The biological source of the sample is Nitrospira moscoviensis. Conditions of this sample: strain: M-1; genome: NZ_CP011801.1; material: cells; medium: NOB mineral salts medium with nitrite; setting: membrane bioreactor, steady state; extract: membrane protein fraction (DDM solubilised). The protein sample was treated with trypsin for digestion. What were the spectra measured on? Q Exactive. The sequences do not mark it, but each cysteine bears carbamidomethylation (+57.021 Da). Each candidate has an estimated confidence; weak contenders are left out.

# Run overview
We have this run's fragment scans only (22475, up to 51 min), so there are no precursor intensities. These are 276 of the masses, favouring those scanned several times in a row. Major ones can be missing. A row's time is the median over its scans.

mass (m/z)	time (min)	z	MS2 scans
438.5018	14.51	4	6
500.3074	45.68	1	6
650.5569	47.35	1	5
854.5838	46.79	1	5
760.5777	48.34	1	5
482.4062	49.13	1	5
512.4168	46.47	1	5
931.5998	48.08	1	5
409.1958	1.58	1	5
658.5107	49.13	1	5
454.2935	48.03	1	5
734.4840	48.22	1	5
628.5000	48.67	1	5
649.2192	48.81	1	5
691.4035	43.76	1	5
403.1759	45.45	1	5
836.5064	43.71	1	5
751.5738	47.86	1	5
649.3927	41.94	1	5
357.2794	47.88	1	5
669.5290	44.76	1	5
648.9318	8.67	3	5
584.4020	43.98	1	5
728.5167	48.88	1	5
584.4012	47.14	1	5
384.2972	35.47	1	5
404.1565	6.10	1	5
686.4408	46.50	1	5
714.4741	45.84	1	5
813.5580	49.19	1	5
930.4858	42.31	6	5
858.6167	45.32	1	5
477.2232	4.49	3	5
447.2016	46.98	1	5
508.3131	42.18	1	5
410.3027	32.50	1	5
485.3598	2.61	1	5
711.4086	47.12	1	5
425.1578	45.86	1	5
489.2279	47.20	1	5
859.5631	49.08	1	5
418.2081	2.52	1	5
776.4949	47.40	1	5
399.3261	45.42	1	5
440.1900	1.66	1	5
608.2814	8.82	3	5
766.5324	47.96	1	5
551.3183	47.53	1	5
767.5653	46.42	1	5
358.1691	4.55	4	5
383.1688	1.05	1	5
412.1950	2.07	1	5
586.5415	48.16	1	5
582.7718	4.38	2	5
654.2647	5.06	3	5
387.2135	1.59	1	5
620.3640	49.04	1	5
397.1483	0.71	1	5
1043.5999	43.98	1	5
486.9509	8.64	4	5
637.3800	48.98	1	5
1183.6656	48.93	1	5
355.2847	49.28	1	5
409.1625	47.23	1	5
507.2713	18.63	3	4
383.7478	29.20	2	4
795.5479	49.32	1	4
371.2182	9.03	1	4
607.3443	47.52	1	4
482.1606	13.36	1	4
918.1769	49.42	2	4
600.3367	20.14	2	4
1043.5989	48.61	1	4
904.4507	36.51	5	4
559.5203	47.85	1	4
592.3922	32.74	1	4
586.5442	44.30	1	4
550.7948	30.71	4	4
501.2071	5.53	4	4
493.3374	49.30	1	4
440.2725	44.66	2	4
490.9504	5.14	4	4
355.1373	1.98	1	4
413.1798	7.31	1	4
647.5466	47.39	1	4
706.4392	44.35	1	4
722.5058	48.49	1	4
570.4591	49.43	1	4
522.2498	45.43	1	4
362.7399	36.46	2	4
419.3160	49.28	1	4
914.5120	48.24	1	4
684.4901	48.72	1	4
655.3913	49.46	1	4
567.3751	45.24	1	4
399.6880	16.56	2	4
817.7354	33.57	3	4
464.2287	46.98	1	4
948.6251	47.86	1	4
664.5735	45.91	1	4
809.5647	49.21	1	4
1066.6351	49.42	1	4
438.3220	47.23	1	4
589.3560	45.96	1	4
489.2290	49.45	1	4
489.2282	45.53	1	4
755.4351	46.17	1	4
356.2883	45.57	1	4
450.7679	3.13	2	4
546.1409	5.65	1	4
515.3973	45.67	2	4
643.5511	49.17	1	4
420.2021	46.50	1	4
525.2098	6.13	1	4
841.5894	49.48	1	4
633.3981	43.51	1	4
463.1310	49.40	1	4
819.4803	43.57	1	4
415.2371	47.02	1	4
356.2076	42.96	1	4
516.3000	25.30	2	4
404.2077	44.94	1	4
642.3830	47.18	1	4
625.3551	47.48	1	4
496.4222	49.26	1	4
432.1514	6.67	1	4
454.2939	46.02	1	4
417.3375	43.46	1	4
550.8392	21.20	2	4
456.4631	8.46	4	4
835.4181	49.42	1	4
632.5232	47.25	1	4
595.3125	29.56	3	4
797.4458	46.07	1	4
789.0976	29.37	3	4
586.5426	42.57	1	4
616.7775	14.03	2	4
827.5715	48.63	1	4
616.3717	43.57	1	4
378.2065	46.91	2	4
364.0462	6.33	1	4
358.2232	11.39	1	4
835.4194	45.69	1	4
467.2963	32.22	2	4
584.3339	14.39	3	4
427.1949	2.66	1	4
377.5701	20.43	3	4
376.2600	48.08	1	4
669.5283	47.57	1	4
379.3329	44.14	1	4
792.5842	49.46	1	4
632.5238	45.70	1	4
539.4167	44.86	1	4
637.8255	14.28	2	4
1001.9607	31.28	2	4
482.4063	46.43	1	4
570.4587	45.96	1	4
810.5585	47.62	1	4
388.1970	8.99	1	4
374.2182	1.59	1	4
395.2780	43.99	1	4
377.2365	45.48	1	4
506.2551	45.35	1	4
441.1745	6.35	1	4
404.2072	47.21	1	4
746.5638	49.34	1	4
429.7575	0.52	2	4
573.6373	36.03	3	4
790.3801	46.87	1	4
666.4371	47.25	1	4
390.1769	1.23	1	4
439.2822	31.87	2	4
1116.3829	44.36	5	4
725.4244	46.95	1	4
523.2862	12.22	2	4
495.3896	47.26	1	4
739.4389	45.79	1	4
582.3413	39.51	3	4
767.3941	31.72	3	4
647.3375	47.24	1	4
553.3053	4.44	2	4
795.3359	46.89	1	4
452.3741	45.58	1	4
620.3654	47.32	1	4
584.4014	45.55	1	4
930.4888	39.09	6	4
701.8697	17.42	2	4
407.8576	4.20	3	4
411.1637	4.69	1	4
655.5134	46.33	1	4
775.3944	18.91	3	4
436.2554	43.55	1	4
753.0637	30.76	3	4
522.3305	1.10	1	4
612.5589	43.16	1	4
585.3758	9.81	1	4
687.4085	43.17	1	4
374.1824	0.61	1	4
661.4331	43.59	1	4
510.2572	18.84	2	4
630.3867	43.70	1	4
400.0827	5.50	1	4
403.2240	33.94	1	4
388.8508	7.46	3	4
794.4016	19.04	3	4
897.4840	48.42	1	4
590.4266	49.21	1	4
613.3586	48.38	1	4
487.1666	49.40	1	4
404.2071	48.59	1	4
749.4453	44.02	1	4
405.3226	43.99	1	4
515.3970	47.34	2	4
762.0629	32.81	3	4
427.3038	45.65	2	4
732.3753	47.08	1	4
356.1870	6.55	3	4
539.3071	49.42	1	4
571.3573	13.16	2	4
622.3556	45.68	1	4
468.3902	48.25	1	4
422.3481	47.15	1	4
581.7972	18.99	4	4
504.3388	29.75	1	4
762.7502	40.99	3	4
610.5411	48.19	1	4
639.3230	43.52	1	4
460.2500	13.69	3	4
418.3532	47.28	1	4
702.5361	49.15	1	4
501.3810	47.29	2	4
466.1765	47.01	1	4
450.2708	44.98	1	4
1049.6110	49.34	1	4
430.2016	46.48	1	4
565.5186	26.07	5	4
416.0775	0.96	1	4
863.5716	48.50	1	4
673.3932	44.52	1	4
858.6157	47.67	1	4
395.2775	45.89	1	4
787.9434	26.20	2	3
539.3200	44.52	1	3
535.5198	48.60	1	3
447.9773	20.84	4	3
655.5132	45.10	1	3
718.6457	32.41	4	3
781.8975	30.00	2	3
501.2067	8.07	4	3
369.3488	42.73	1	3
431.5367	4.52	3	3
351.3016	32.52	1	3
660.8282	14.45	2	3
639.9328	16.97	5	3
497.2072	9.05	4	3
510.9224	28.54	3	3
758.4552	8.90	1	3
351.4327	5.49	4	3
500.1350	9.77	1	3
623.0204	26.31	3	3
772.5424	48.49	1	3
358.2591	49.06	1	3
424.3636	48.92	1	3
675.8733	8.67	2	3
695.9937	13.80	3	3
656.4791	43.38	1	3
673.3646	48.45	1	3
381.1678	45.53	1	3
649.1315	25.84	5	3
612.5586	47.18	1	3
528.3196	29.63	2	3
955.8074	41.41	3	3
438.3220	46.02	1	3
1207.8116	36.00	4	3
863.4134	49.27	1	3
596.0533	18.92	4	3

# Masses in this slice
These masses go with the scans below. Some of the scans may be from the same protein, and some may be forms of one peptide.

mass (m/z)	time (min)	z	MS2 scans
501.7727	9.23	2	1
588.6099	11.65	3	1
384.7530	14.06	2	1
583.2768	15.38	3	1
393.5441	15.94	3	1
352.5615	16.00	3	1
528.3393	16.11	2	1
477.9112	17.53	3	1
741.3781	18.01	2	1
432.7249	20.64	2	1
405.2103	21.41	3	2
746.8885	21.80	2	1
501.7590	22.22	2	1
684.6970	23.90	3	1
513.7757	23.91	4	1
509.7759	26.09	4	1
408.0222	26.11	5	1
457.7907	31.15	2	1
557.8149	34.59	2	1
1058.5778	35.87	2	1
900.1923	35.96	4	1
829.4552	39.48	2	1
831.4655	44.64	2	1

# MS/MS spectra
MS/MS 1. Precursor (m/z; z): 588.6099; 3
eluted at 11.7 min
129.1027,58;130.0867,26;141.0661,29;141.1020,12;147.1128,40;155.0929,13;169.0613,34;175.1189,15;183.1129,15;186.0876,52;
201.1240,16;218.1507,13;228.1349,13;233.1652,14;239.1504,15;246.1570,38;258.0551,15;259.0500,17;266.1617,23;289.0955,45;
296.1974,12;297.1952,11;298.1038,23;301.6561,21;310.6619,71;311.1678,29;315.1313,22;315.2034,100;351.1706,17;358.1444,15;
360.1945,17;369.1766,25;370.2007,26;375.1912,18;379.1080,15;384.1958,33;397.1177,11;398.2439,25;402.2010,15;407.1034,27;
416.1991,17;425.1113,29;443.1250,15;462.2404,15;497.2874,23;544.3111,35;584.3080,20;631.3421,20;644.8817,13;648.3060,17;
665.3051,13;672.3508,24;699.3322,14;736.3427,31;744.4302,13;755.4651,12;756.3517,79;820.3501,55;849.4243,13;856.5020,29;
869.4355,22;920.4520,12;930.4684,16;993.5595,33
Fragment ions: y1 at 147.1128, y2 at 218.1507, y3 at 315.2034, y4 at 462.2404, y6 at 648.3060, y8 at 820.3501, b2 at 266.1617, b7++ at 416.1991, y1-H2O at 129.1027, y1-NH3 at 130.0867, y2-NH3 at 201.1240, y3-H2O at 297.1952, y4-CH4SO at 398.2439, y6-CH4SO at 584.3080, y7-CH4SO at 699.3322, y8-CH4SO at 756.3517, y9-CH4SO at 869.4355
Ranking:
  HKPSSM[Oxidation]FLGDADM[Oxidation]PAK (0.99)
From: Rieske iron-sulfur protein (NITMOv2_4519, A0A0K2GIW0)
Looks chimeric with: GAVTIATNM[Oxidation]AGR/2 at m/z 589.30, with y1 at 175.1189, b3 at 228.1349, y6 at 665.3051, y7 at 736.3427, y8 at 849.4243

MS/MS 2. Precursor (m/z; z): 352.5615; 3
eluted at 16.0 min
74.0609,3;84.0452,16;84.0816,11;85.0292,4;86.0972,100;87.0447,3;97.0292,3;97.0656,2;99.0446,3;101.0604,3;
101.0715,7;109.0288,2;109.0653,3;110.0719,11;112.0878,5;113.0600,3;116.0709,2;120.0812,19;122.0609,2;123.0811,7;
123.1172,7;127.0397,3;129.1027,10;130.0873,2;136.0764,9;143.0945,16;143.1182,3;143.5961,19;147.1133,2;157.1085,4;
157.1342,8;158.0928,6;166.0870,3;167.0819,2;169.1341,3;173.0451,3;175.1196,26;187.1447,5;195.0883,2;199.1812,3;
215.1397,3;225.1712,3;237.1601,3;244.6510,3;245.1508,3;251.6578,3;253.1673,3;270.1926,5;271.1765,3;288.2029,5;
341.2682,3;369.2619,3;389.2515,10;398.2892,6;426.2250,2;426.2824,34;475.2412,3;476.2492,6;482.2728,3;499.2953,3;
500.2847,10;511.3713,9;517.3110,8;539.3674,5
Fragment ions: y1 at 175.1196, y2 at 288.2029, y3 at 389.2515, y4 at 517.3110, b2 at 270.1926, b3 at 369.2619, b4 at 426.2824, b5 at 539.3674, y1-H2O at 157.1085, y1-NH3 at 158.0928, y2-NH3 at 271.1765, y4-H2O at 499.2953, y4-NH3 at 500.2847, b2-NH3 at 253.1673, a3 at 341.2682, a4 at 398.2892, a5 at 511.3713, int. TL-CO at 187.1447, int. TL at 215.1397, imm. T at 74.0609, imm. Q-NH3 at 84.0452, imm. L/I at 86.0972, imm. Q at 101.0715, imm. R-NH3 at 112.0878
Ranking:
  RLVGLQTLR (0.99)
From: RDD domain-containing protein (NITMOv2_0867, A0A0K2G9M6)

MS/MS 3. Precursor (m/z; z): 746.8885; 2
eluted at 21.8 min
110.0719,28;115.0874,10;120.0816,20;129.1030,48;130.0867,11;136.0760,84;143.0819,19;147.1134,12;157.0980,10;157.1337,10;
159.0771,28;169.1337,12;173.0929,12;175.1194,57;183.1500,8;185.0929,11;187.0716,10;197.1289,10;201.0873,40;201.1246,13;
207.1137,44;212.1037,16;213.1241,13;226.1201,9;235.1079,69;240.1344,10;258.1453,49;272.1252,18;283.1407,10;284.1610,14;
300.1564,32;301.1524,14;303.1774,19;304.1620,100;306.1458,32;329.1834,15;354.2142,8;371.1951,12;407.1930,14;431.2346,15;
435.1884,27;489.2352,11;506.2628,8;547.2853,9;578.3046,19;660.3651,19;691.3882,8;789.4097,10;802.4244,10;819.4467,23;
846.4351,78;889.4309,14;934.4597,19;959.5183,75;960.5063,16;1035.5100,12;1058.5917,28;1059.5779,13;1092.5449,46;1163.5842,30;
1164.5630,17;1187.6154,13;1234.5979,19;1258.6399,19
Fragment ions: y1 at 175.1194, y2 at 304.1620, y4 at 547.2853, y5 at 660.3651, y6 at 789.4097, y7 at 846.4351, y8 at 959.5183, y9 at 1058.5917, b2 at 235.1079, b3 at 306.1458, b4 at 435.1884, a2 at 207.1137, a4 at 407.1930, int. AA-CO at 115.0874, int. AA at 143.0819, int. GE-CO at 159.0771, int. AE-CO at 173.0929, int. GE at 187.0716, int. AE at 201.0873, int. AAE at 272.1252, int. AEV at 300.1564, int. AAEV at 371.1951, imm. Y at 136.0760
Ranking:
  YAAEVLGELKDER (0.99)
From: HEAT repeat domain-containing protein (NITMOv2_4495, A0A0K2GJ17)

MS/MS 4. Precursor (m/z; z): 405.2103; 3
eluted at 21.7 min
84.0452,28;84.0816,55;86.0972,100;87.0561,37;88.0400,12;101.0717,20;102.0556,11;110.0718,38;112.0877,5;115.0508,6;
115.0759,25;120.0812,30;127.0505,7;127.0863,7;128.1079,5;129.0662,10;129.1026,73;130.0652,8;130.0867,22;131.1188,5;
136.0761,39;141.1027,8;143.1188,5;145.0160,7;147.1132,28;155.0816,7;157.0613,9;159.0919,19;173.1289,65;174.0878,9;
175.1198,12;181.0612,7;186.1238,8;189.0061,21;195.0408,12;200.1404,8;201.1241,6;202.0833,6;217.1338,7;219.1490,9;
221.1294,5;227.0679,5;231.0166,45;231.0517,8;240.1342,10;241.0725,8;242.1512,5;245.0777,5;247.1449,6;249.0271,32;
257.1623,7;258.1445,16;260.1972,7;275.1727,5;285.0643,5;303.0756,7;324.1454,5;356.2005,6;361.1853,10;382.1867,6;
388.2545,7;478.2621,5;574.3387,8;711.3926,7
Fragment ions: y1 at 147.1132, y2 at 275.1727, y3 at 388.2545, y4 at 574.3387, y5 at 711.3926, y5++ at 356.2005, y7++ at 478.2621, b2 at 202.0833, y1-H2O at 129.1026, y1-NH3 at 130.0867, y2-H2O at 257.1623, y2-NH3 at 258.1445, a1 at 87.0561, a2 at 174.0878, int. PFH at 382.1867, imm. Q-NH3 at 84.0452, imm. K-NH3 at 84.0816, imm. L/I at 86.0972, imm. Q at 101.0717, imm. H at 110.0718, imm. F at 120.0812, imm. W at 159.0919
Ranking:
  NSGPFHWLQK (0.99)
From: Rieske iron-sulfur protein (NITMOv2_4519, A0A0K2GIW0)

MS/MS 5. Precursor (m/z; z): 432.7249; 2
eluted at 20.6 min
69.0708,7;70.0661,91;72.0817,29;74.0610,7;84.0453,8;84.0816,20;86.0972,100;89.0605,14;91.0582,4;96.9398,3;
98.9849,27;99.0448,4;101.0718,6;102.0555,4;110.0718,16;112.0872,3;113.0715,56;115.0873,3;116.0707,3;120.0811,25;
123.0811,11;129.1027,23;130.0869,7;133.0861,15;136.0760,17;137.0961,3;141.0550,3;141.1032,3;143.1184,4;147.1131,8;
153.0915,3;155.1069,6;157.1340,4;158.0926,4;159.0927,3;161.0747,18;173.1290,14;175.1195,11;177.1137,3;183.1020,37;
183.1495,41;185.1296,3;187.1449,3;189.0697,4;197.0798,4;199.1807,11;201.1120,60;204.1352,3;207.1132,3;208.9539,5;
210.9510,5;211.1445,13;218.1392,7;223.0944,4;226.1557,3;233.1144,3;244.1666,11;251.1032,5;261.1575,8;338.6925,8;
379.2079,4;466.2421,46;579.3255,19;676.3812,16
Fragment ions: y1 at 175.1195, y3 at 379.2079, y4 at 466.2421, y5 at 579.3255, y6 at 676.3812, y6++ at 338.6925, b2 at 189.0697, y1-NH3 at 158.0926, a2 at 161.0747, imm. P at 70.0661, imm. L/I at 86.0972, imm. R-NH3 at 112.0872, imm. F at 120.0811
Ranking:
  GMPLSFGR (0.99)
From: Rieske iron-sulfur protein (NITMOv2_4519, A0A0K2GIW0)

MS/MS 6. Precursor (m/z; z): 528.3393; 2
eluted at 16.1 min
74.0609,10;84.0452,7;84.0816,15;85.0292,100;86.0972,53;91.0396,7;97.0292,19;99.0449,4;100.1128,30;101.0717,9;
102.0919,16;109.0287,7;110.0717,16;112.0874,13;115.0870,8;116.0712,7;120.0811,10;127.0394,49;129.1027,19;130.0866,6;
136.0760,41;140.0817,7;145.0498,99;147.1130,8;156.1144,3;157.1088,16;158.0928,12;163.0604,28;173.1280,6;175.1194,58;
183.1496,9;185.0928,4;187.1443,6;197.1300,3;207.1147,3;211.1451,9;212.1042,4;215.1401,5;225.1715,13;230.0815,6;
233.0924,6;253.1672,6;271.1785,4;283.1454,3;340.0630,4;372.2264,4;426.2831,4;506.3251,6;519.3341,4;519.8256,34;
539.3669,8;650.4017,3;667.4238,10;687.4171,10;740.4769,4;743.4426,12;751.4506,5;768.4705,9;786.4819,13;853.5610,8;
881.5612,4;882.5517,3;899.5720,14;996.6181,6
The same neutral mass as scan 2, at another charge and at about the same time. The peaks in common include that scan's b4, b5 and y1.
Fragment ions: y1 at 175.1194, y6 at 687.4171, y7 at 786.4819, y8 at 899.5720, b4 at 426.2831, b5 at 539.3669, b6 at 667.4238, b7 at 768.4705, b8 at 881.5612, y1-H2O at 157.1088, y1-NH3 at 158.0928, y2-NH3 at 271.1785, y3-NH3 at 372.2264, y8-NH3 at 882.5517, b2-NH3 at 253.1672, b6-NH3 at 650.4017, b7-NH3 at 751.4506, a7 at 740.4769, a8 at 853.5610, precursor-H2O++ at 519.3341, precursor-NH3++ at 519.8256, imm. T at 74.0609, imm. Q-NH3 at 84.0452, imm. L/I at 86.0972, imm. Q at 101.0717, imm. R-NH3 at 112.0874
Ranking:
  RLVGLQTLR (0.99)
From: RDD domain-containing protein (NITMOv2_0867, A0A0K2G9M6)

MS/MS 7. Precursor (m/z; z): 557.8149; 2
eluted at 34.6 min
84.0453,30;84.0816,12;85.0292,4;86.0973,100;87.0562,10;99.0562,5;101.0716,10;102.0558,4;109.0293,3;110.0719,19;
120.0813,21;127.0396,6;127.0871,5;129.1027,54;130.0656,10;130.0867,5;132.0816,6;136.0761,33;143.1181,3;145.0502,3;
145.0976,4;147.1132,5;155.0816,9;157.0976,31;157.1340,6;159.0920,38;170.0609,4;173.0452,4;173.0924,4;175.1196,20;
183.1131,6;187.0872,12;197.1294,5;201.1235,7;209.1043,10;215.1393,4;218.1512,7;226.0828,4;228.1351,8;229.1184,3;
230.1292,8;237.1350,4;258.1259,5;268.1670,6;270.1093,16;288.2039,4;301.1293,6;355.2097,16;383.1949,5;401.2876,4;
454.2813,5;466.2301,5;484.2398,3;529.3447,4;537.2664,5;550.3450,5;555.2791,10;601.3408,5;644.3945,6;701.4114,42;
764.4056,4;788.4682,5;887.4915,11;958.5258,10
Fragment ions: y1 at 175.1196, y2 at 288.2039, y3 at 401.2876, y5 at 644.3945, y6 at 701.4114, y7 at 887.4915, y8 at 958.5258, b2 at 157.0976, b3 at 228.1351, a2 at 129.1027, int. AW-CO at 230.1292, int. AW at 258.1259, int. WGG at 301.1293, imm. L/I at 86.0973, imm. W at 159.0920
Ranking:
  GVAWGGWLLR (0.99)
From: NADH-quinone oxidoreductase, membrane subunit L (nuoL, A0A0K2G7Z1)

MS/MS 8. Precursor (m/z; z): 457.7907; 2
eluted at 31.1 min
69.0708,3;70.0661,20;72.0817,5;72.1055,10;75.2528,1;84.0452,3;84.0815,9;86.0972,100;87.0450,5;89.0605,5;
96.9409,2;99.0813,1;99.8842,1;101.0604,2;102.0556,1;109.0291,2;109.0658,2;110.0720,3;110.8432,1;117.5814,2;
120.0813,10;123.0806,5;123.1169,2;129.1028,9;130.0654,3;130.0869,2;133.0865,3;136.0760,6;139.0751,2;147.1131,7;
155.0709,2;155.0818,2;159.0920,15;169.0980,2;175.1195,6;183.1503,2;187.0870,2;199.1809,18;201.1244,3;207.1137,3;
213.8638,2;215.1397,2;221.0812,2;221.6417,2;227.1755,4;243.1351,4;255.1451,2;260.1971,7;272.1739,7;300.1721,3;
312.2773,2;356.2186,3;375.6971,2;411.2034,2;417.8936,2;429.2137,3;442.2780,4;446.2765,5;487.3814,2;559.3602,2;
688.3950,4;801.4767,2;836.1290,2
Fragment ions: y1 at 147.1131, y2 at 260.1971, y3 at 446.2765, y4 at 559.3602, b2 at 227.1755, b3 at 356.2186, y1-H2O at 129.1028, y1-NH3 at 130.0869, a2 at 199.1809, int. LE-CO at 215.1397, int. LE at 243.1351, int. LW-CO at 272.1739, int. LW at 300.1721, int. ELW-H2O at 411.2034, int. ELW at 429.2137, imm. E-H2O at 84.0452, imm. K-NH3 at 84.0815, imm. L/I at 86.0972, imm. E at 102.0556, imm. W at 159.0920
Ranking:
  LLELWLK (0.99)
From: Uncharacterized protein (NITMOv2_1720, A0A0K2GB17)

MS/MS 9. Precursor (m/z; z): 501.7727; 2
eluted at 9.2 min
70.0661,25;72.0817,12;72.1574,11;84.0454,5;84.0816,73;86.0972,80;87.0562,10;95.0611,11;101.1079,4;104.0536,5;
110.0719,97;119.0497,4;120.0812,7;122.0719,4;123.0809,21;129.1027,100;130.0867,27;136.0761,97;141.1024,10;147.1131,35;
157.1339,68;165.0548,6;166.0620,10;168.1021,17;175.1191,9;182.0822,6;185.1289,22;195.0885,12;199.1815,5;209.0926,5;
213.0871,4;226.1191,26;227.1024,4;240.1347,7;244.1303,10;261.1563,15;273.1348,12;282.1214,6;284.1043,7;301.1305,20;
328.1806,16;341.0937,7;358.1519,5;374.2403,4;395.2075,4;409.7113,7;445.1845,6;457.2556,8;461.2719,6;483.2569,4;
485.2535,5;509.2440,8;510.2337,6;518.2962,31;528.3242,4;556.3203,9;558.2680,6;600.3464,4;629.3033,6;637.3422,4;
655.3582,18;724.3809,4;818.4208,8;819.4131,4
Fragment ions: y1 at 147.1131, y2 at 261.1563, y3 at 374.2403, y4 at 461.2719, y5 at 518.2962, y6 at 655.3582, y6++ at 328.1806, y7 at 818.4208, y7++ at 409.7113, b2 at 185.1289, b4 at 485.2535, b6 at 629.3033, y1-H2O at 129.1027, y1-NH3 at 130.0867, y2-NH3 at 244.1303, y6-H2O at 637.3422, y8-H2O++ at 457.2556, b7-H2O at 724.3809, a2 at 157.1339, int. HG at 195.0885, int. YH-CO at 273.1348, int. HGS at 282.1214, int. YH at 301.1305, int. YHG at 358.1519, int. HGSL at 395.2075, int. YHGS at 445.1845, imm. K-NH3 at 84.0816, imm. L/I at 86.0972, imm. N at 87.0562, imm. K at 101.1079, imm. H at 110.0719, imm. Y at 136.0761
Ranking:
  ALYHGSLNK (0.99)
From: NADH-quinone oxidoreductase, membrane subunit L (nuoL, A0A0K2G7Z1)

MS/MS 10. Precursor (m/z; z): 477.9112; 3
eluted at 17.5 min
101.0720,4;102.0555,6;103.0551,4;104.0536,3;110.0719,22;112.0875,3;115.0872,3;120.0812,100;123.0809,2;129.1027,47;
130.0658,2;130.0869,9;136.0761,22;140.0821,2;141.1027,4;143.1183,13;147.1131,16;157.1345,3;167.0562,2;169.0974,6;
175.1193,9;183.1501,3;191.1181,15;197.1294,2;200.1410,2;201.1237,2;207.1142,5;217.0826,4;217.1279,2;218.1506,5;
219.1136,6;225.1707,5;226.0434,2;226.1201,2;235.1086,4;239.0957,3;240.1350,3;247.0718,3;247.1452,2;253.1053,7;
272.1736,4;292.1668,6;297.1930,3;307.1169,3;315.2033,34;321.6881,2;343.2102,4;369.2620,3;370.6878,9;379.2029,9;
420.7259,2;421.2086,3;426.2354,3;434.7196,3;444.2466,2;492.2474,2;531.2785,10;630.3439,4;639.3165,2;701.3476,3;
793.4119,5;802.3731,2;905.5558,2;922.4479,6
Fragment ions: y1 at 147.1131, y2 at 218.1506, y3 at 315.2033, y4 at 444.2466, y5 at 531.2785, y6 at 630.3439, y7 at 793.4119, y8 at 922.4479, b2 at 219.1136, b5 at 639.3165, b6 at 802.3731, y1-H2O at 129.1027, y1-NH3 at 130.0869, y2-H2O at 200.1410, y2-NH3 at 201.1237, y3-H2O at 297.1930, y4-H2O at 426.2354, a2 at 191.1181, int. PA-CO at 141.1027, int. PA at 169.0974, int. AY-CO at 207.1142, int. SE at 217.0826, int. AY at 235.1086, int. YK at 292.1668, int. YKE at 421.2086, int. AYKE at 492.2474, imm. E at 102.0555, imm. F at 120.0812, imm. Y at 136.0761
Ranking:
  FAYKEYVSEPAK (0.99)
From: Pyruvate:ferredoxin oxidoreductase, beta subunit (porB, A0A0K2G8G1)

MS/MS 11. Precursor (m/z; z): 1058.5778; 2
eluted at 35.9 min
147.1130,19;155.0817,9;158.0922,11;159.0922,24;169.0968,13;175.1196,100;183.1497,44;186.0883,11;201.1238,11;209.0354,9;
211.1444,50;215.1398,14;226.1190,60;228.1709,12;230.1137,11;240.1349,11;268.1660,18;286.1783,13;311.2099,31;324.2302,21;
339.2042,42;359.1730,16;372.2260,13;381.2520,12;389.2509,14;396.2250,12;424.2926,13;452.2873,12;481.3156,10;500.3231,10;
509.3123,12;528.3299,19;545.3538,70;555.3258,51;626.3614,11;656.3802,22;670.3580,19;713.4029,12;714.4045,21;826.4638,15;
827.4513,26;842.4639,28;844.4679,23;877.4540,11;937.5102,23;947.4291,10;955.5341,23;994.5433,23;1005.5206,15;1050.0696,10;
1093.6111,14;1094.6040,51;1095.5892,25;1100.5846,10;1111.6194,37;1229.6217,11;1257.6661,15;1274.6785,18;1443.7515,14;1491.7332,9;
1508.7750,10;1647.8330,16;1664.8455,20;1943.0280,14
Fragment ions: y1 at 175.1196, y4 at 545.3538, y7 at 844.4679, y10 at 1111.6194, y11 at 1274.6785, y14 at 1664.8455, y17++ at 994.5433, b3 at 226.1190, b4 at 339.2042, b5 at 452.2873, b6 at 509.3123, b7 at 656.3802, b8 at 842.4639, b9 at 1005.5206, y1-NH3 at 158.0922, y4-NH3 at 528.3299, y7-H2O at 826.4638, y10-H2O at 1093.6111, y10-NH3 at 1094.6040, y11-NH3 at 1257.6661, y12-NH3 at 1443.7515, y14-NH3 at 1647.8330, y16-NH3++ at 937.5102, a4 at 311.2099, a5 at 424.2926, a6 at 481.3156, precursor-NH3++ at 1050.0696, int. AP at 169.0968, int. PL-CO at 183.1497, int. PL at 211.1444, int. TL at 215.1398, int. PAV at 268.1660, int. PLL at 324.2302, int. PLLG at 381.2520, int. PSDTLR at 670.3580, int. PLLGFW at 714.4045, imm. W at 159.0922
Ranking:
  GAPLLGFWYPAVPSDTLRR (0.99)
From: Rieske iron-sulfur protein (NITMOv2_4519, A0A0K2GIW0)

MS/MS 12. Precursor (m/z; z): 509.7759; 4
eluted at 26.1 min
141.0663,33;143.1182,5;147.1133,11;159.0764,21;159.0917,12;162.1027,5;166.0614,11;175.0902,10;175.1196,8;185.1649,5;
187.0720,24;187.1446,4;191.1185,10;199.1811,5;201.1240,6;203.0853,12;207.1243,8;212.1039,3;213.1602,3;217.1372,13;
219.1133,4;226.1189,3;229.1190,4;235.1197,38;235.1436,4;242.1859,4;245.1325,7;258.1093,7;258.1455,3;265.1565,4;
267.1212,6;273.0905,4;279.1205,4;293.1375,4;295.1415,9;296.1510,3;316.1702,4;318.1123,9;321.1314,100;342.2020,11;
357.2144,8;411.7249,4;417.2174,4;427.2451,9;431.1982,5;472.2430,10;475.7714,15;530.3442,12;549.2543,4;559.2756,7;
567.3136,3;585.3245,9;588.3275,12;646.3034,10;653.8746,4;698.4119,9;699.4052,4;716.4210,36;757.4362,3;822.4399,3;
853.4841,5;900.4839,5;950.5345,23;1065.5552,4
Fragment ions: y1 at 147.1133, y4 at 530.3442, y5 at 716.4210, y6 at 853.4841, y6++ at 427.2451, y7 at 950.5345, y7++ at 475.7714, y8 at 1065.5552, y10++ at 653.8746, b2 at 187.0720, b3 at 258.1093, y9-H2O++ at 588.3275, a2 at 159.0764, int. AML at 316.1702, int. DAM at 318.1123, int. LLD at 342.2020, int. DLK at 357.2144, int. DAML at 431.1982, int. DLKD at 472.2430, imm. W at 159.0917
Ranking:
  ADAMLLDLKDPHWLNRK (0.99)
From: HEAT repeat domain-containing protein (NITMOv2_4495, A0A0K2GJ17)

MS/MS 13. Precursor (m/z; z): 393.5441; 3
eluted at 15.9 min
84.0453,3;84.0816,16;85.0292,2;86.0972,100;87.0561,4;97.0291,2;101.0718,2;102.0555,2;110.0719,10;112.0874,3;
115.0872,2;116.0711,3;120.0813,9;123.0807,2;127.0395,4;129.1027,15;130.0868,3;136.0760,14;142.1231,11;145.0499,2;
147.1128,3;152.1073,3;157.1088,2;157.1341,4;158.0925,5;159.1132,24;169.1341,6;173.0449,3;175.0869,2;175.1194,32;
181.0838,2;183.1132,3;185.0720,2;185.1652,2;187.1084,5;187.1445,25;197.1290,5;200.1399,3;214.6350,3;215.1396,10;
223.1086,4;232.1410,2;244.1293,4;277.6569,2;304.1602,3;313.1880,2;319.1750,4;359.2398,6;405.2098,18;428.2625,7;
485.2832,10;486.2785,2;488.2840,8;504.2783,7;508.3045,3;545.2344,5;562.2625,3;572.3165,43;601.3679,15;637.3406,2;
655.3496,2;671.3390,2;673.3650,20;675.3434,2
Fragment ions: y1 at 175.1194, y2 at 304.1602, y3 at 405.2098, y4 at 504.2783, b2 at 244.1293, b5 at 562.2625, b6 at 675.3434, y1-H2O at 157.1088, y1-NH3 at 158.0925, b5-NH3 at 545.2344, imm. E-H2O at 84.0453, imm. K-NH3 at 84.0816, imm. L/I at 86.0972, imm. N at 87.0561, imm. E at 102.0555, imm. R-NH3 at 112.0874, imm. F at 120.0813
Ranking:
  KDGFNLVTER (0.99)
From: HEAT repeat domain-containing protein (NITMOv2_4495, A0A0K2GJ17)

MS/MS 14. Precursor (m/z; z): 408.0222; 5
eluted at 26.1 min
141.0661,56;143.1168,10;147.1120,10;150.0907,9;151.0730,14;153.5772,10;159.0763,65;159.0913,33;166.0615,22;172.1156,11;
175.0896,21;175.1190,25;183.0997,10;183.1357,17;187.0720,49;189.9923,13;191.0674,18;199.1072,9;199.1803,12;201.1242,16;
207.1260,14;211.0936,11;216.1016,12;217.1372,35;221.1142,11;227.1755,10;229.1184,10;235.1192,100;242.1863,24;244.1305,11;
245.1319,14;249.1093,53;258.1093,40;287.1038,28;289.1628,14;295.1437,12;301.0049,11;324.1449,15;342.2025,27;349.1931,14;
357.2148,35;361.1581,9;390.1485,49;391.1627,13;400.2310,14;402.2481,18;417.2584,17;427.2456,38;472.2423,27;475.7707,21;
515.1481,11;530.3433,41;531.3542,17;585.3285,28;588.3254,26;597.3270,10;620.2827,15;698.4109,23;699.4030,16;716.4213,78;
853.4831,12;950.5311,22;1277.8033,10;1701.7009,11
The same neutral mass as scan 12, in a different charge state and at about the same time. Shared peaks include that scan's b3, y1, y4, y5, y6, y6++, y7 and y7++.
Fragment ions: y1 at 147.1120, y3 at 417.2584, y4 at 530.3433, y5 at 716.4213, y6 at 853.4831, y6++ at 427.2456, y7 at 950.5311, y7++ at 475.7707, y9++ at 597.3270, b2 at 187.0720, b3 at 258.1093, y3-NH3 at 400.2310, y5-NH3 at 699.4030, y9-H2O++ at 588.3254, a2 at 159.0763, int. LLD at 342.2025, int. DLK at 357.2148, int. DLKD at 472.2423, imm. W at 159.0913
Ranking:
  ADAMLLDLKDPHWLNRK (0.99)
From: HEAT repeat domain-containing protein (NITMOv2_4495, A0A0K2GJ17)

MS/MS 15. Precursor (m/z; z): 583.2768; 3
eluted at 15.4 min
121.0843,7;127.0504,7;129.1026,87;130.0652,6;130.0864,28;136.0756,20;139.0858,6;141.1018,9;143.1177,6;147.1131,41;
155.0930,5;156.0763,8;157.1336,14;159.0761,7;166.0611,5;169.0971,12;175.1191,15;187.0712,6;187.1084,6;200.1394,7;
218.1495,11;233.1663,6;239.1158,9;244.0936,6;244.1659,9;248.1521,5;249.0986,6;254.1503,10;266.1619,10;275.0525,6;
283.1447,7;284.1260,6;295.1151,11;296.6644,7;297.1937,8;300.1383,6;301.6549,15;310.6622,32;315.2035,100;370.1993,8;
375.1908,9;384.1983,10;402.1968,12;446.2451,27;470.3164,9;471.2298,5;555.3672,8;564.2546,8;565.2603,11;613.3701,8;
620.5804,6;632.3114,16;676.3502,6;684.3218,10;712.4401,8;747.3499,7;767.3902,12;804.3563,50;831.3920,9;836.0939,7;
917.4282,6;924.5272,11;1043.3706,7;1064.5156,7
Compared with scan 1, the neutral mass is about 16.00 Da lighter. Recurring here: that scan's b2, y1, y2 and y3. Moved by the same mass: that scan's y4 to 446.2451, y6 to 632.3114, y8 to 804.3563.
Fragment ions: y1 at 147.1131, y2 at 218.1495, y3 at 315.2035, y4 at 446.2451, y6 at 632.3114, y8 at 804.3563, y9 at 917.4282, y10 at 1064.5156, b2 at 266.1619, b6 at 684.3218, b7 at 831.3920, y1-H2O at 129.1026, y1-NH3 at 130.0864, y2-H2O at 200.1394, y3-H2O at 297.1937, b2-H2O at 248.1521, b7-CH4SO at 767.3902, int. GDA at 244.0936, int. MPA at 300.1383
Ranking:
  HKPSSM[Oxidation]FLGDADMPAK (0.99)
From: Rieske iron-sulfur protein (NITMOv2_4519, A0A0K2GIW0)

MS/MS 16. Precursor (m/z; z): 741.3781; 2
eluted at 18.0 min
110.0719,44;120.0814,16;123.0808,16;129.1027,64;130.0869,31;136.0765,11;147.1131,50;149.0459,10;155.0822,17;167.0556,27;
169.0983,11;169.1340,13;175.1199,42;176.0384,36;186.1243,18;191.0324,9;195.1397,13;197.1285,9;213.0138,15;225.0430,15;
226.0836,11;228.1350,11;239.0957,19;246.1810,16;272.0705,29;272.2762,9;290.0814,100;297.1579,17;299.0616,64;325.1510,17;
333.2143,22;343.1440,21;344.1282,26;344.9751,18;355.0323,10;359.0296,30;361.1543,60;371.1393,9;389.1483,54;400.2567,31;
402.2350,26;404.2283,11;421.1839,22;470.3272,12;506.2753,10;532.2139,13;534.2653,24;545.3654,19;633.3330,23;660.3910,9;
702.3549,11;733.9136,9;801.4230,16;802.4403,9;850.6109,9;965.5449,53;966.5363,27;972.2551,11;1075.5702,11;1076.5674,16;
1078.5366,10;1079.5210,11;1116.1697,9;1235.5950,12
Fragment ions: y1 at 147.1131, y2 at 246.1810, y3 at 333.2143, y5 at 545.3654, y6 at 660.3910, y9 at 965.5449, b1 at 176.0384, b2 at 290.0814, b3 at 389.1483, y1-H2O at 129.1027, y1-NH3 at 130.0869, y10-NH3 at 1076.5674, b2-CH4SO at 226.0836, b2-H2O at 272.0705, b3-CH4SO at 325.1510, b3-H2O at 371.1393, a3 at 361.1543, int. QPA at 297.1579, int. PAHD at 421.1839, int. PAHDI at 534.2653, int. PAHDIV at 633.3330, imm. H at 110.0719
Ranking:
  [Formyl]-M[Oxidation]NVQPAHDIVSVK (0.90)
From: Rieske iron-sulfur protein (NITMOv2_4519, A0A0K2GIW0)

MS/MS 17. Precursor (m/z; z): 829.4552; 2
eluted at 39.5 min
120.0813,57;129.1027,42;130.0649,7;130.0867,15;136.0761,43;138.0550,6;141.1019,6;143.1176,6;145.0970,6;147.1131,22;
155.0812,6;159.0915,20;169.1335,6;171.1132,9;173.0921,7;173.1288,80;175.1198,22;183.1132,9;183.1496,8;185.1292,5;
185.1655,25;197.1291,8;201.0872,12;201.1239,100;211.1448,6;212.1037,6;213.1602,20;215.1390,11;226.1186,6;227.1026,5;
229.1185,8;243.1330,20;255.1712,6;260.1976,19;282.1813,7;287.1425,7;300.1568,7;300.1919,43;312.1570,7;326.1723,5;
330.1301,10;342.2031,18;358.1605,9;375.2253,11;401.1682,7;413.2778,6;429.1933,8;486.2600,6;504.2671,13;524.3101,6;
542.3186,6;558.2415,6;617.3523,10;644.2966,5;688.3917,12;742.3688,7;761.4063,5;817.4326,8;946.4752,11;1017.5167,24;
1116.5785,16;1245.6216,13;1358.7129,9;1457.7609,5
Fragment ions: y1 at 147.1131, y2 at 260.1976, y3 at 375.2253, y4 at 504.2671, y5 at 617.3523, y6 at 688.3917, y7 at 817.4326, y8 at 946.4752, y9 at 1017.5167, y10 at 1116.5785, y11 at 1245.6216, y12 at 1358.7129, y13 at 1457.7609, b2 at 201.1239, b3 at 300.1919, b4 at 413.2778, b5 at 542.3186, y1-H2O at 129.1027, y1-NH3 at 130.0867, y4-H2O at 486.2600, b2-H2O at 183.1132, b3-H2O at 282.1813, b5-H2O at 524.3101, a2 at 173.1288, int. VA-CO at 143.1176, int. VA at 171.1132, int. AE-CO at 173.0921, int. AL at 185.1292, int. VL-CO at 185.1655, int. AE at 201.0872, int. VL at 213.1602, int. LE-CO at 215.1390, int. EV at 229.1185, int. LE at 243.1330, int. EVA at 300.1568, int. AEE at 330.1301, int. VLE at 342.2031, int. LED at 358.1605, int. AEEA at 401.1682
Ranking:
  TVVLEVAEEALEDLK (0.99)
From: HEAT repeat domain-containing protein (NITMOv2_4495, A0A0K2GJ17)

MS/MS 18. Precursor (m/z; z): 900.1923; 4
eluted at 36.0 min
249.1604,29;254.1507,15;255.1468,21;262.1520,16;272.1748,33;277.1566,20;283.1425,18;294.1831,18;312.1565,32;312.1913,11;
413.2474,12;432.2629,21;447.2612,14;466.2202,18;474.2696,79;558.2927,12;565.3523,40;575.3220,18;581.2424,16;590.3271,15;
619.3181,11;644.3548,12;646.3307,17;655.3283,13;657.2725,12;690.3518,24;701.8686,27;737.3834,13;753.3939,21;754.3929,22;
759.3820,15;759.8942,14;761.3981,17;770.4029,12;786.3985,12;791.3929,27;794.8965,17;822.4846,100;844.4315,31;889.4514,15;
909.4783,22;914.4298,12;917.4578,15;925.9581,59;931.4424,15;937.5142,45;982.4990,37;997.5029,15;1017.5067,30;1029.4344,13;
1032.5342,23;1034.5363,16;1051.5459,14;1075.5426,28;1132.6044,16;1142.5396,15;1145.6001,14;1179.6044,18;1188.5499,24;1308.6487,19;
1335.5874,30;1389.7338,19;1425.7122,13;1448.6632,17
Fragment ions: y2 at 272.1748, y5 at 565.3523, y8 at 822.4846, y9 at 937.5142, y12++ at 644.3548, y13++ at 701.8686, y14++ at 759.3820, y15++ at 794.8965, y16++ at 844.4315, y17++ at 925.9581, y18++ at 982.4990, y18+++ at 655.3283, y19++ at 1075.5426, b3 at 312.1913, b7 at 786.3985, b11 at 1188.5499, b12 at 1335.5874, b13 at 1448.6632, y2-NH3 at 255.1468, y17-NH3++ at 917.4578, b3-H2O at 294.1831, int. IY-CO at 249.1604, int. IY at 277.1566, int. PVD at 312.1565, int. IYVA at 447.2612, int. DRGH at 466.2202, int. PTYPV at 558.2927, int. PVDETD at 657.2725
Ranking:
  LPTYPVDETDGM[Oxidation]IWIYVADDRGHN[Deamidated]GSLPPVPR (0.99)
From: Rieske iron-sulfur protein (NITMOv2_4519, A0A0K2GIW0)

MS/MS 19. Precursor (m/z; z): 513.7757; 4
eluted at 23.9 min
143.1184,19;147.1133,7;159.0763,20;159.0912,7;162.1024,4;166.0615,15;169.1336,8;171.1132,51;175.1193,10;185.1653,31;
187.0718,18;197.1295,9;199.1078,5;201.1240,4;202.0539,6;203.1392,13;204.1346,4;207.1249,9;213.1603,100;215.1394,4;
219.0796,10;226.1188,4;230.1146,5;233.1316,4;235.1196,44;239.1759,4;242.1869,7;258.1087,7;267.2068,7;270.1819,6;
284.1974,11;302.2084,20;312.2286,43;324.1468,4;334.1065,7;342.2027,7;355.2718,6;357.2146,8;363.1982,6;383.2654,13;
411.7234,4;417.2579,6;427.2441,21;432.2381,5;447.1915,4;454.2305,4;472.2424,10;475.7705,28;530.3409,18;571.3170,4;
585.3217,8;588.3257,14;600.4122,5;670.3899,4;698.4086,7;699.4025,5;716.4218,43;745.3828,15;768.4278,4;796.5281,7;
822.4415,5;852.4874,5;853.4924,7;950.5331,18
Relative to scan 14, this peptide measures about 16.00 Da heavier. Recurring here: scan 14's b3, y1, y3, y4, y5, y6++, y7 and y7++.
Fragment ions: y1 at 147.1133, y3 at 417.2579, y4 at 530.3409, y5 at 716.4218, y6++ at 427.2441, y7 at 950.5331, y7++ at 475.7705, b2 at 187.0718, b3 at 258.1087, y9-H2O++ at 588.3257, b5-CH4SO at 454.2305, a2 at 159.0763, a3 at 230.1146, int. DAM[Oxidation] at 334.1065, int. LLD at 342.2027, int. DLK at 357.2146, int. DAM[Oxidation]L at 447.1915, int. DLKD at 472.2424, imm. W at 159.0912
Ranking:
  ADAM[Oxidation]LLDLKDPHWLNRK (0.99)
From: HEAT repeat domain-containing protein (NITMOv2_4495, A0A0K2GJ17)

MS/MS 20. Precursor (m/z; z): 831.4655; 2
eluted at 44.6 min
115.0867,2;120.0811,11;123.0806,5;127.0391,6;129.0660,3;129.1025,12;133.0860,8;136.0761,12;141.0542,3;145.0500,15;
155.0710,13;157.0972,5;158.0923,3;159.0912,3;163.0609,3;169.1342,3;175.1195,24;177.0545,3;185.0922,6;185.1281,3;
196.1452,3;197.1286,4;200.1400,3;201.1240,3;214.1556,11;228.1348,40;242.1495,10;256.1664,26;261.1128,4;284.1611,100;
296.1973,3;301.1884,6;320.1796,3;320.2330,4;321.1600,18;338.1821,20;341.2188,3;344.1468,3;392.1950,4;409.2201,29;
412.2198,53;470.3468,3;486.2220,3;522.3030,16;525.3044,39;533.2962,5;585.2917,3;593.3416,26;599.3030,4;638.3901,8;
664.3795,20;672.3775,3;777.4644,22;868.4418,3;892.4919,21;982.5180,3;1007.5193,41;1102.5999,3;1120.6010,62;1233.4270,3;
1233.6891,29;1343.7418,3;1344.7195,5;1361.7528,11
Fragment ions: no assignments
Ranking: no peptide assigned

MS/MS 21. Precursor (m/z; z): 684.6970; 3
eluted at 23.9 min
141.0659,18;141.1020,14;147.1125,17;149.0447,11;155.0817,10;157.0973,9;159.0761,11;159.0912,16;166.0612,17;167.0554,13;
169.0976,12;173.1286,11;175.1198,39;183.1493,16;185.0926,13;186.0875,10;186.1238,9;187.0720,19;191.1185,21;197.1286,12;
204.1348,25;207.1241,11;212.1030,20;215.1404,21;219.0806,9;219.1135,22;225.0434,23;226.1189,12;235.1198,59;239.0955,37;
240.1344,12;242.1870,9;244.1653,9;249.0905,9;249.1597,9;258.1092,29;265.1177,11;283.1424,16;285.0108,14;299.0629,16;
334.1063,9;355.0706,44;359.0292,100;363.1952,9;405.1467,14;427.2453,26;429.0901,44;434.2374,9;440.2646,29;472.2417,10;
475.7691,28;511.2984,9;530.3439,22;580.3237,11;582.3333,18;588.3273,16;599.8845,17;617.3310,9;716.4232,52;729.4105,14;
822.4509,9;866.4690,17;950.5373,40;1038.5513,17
The same neutral mass as scan 19, at another charge and at about the same time. The peaks in common include that scan's b2, b3, y1, y4, y5, y6++, y7 and y7++.
Fragment ions: y1 at 147.1125, y4 at 530.3439, y5 at 716.4232, y6++ at 427.2453, y7 at 950.5373, y7++ at 475.7691, b2 at 187.0720, b3 at 258.1092, b4 at 405.1467, y9-H2O++ at 588.3273, b10-CH4SO at 1038.5513, a2 at 159.0761, int. DAM[Oxidation] at 334.1063, int. DLKD at 472.2417, imm. W at 159.0912
Ranking:
  ADAM[Oxidation]LLDLKDPHWLNRK (0.99)
From: HEAT repeat domain-containing protein (NITMOv2_4495, A0A0K2GJ17)

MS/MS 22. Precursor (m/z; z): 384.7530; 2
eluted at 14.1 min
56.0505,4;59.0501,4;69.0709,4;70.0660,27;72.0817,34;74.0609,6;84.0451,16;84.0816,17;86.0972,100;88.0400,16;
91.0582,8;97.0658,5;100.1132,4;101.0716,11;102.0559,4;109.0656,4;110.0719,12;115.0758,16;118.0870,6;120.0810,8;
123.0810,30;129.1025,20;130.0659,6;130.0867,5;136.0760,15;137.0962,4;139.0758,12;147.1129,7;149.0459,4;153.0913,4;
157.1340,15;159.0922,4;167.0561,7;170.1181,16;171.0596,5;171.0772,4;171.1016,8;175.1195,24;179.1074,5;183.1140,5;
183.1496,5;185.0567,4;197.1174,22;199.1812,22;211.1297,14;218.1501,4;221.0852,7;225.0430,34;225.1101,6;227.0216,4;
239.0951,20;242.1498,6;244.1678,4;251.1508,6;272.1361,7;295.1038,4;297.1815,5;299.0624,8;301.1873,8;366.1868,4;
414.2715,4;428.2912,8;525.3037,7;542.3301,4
Fragment ions: y1 at 147.1129, y2 at 244.1678, y3 at 301.1873, y4 at 414.2715, y5 at 542.3301, y1-H2O at 129.1025, y1-NH3 at 130.0867, y5-NH3 at 525.3037, a2 at 199.1812, imm. P at 70.0660, imm. Q-NH3 at 84.0451, imm. K-NH3 at 84.0816, imm. L/I at 86.0972, imm. Q at 101.0716
Ranking:
  LIQIGPK (0.99)
From: HEAT repeat domain-containing protein (NITMOv2_4495, A0A0K2GJ17)

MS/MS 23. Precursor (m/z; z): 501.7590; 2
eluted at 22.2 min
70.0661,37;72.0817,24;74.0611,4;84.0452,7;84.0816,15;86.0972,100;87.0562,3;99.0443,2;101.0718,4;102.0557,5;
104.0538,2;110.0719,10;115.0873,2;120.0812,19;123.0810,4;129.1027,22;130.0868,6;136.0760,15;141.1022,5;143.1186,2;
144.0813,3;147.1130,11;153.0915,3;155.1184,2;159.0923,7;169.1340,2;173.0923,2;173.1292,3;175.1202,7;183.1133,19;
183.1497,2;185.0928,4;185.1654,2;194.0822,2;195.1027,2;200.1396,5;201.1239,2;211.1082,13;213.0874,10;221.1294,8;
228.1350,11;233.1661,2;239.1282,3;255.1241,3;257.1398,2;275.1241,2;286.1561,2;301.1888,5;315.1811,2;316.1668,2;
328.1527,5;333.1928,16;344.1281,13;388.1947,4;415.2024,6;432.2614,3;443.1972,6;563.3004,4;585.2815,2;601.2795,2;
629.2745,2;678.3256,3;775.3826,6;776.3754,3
Fragment ions: y1 at 147.1130, y2 at 333.1928, y3 at 432.2614, y4 at 563.3004, y5 at 678.3256, y6 at 775.3826, y6++ at 388.1947, b2 at 228.1350, y1-H2O at 129.1027, y1-NH3 at 130.0868, y2-H2O at 315.1811, y2-NH3 at 316.1668, b2-NH3 at 211.1082, a2 at 200.1396, int. PD-CO at 185.0928, int. PD at 213.0874, int. VW at 286.1561, int. PDM at 344.1281, int. PDMV at 443.1972, int. PDMVW at 629.2745, imm. P at 70.0661, imm. V at 72.0817, imm. K-NH3 at 84.0816, imm. L/I at 86.0972, imm. N at 87.0562, imm. M at 104.0538, imm. W at 159.0923
Ranking:
  LNPDMVWK (0.99)
From: 2Fe-2S Ferredoxin (NITMOv2_1739, A0A0K2GBB0)

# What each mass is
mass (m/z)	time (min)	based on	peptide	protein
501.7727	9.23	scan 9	ALYHGSLNK	nuoL
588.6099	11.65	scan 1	HKPSSM[Oxidation]FLGDADM[Oxidation]PAK	Rieske iron-sulfur protein (A0A0K2GIW0)
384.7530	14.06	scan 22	LIQIGPK	HEAT repeat domain-containing protein (A0A0K2GJ17)
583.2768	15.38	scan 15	HKPSSM[Oxidation]FLGDADMPAK	Rieske iron-sulfur protein (A0A0K2GIW0)
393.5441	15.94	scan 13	KDGFNLVTER	HEAT repeat domain-containing protein (A0A0K2GJ17)
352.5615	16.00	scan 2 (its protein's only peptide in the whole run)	RLVGLQTLR	RDD domain-containing protein (A0A0K2G9M6) (rests on one peptide)
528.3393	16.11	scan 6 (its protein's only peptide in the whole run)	RLVGLQTLR	RDD domain-containing protein (A0A0K2G9M6) (rests on one peptide)
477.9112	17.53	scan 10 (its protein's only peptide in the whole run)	FAYKEYVSEPAK	porB (rests on one peptide)
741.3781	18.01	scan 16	[Formyl]-M[Oxidation]NVQPAHDIVSVK	Rieske iron-sulfur protein (A0A0K2GIW0)
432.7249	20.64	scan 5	GMPLSFGR	Rieske iron-sulfur protein (A0A0K2GIW0)
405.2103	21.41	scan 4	NSGPFHWLQK	Rieske iron-sulfur protein (A0A0K2GIW0)
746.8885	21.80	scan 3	YAAEVLGELKDER	HEAT repeat domain-containing protein (A0A0K2GJ17)
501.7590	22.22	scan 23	LNPDMVWK	2Fe-2S Ferredoxin (A0A0K2GBB0)
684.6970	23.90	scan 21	ADAM[Oxidation]LLDLKDPHWLNRK	HEAT repeat domain-containing protein (A0A0K2GJ17)
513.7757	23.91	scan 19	ADAM[Oxidation]LLDLKDPHWLNRK	HEAT repeat domain-containing protein (A0A0K2GJ17)
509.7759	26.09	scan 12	ADAMLLDLKDPHWLNRK	HEAT repeat domain-containing protein (A0A0K2GJ17)
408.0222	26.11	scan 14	ADAMLLDLKDPHWLNRK	HEAT repeat domain-containing protein (A0A0K2GJ17)
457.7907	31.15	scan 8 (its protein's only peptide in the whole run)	LLELWLK	Uncharacterized protein (A0A0K2GB17) (rests on one peptide)
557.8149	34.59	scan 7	GVAWGGWLLR	nuoL
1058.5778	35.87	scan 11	GAPLLGFWYPAVPSDTLRR	Rieske iron-sulfur protein (A0A0K2GIW0)
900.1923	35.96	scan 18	LPTYPVDETDGM[Oxidation]IWIYVADDRGHN[Deamidated]GSLPPVPR	Rieske iron-sulfur protein (A0A0K2GIW0)
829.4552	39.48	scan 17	TVVLEVAEEALEDLK	HEAT repeat domain-containing protein (A0A0K2GJ17)
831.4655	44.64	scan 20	unassigned	-

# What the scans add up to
- Scans 1, 4, 5, 11, 15, 16 and 18: 6 peptides of Rieske iron-sulfur protein (NITMOv2_4519, A0A0K2GIW0). These scans cover residues 1-32, 66-73, 113-144, 215-224 and 312-327 of its 360 residues.
- Scans 3, 12, 13, 14, 17, 19, 21 and 22: 5 peptides of HEAT repeat domain-containing protein (NITMOv2_4495, A0A0K2GJ17). These scans cover residues 9-15, 20-29, 51-65 and 101-130 of its 235 residues.
- Scans 7 and 9: 2 peptides of NADH-quinone oxidoreductase, membrane subunit L (nuoL, A0A0K2G7Z1). These scans cover residues 545-553 and 594-603 of its 630 residues.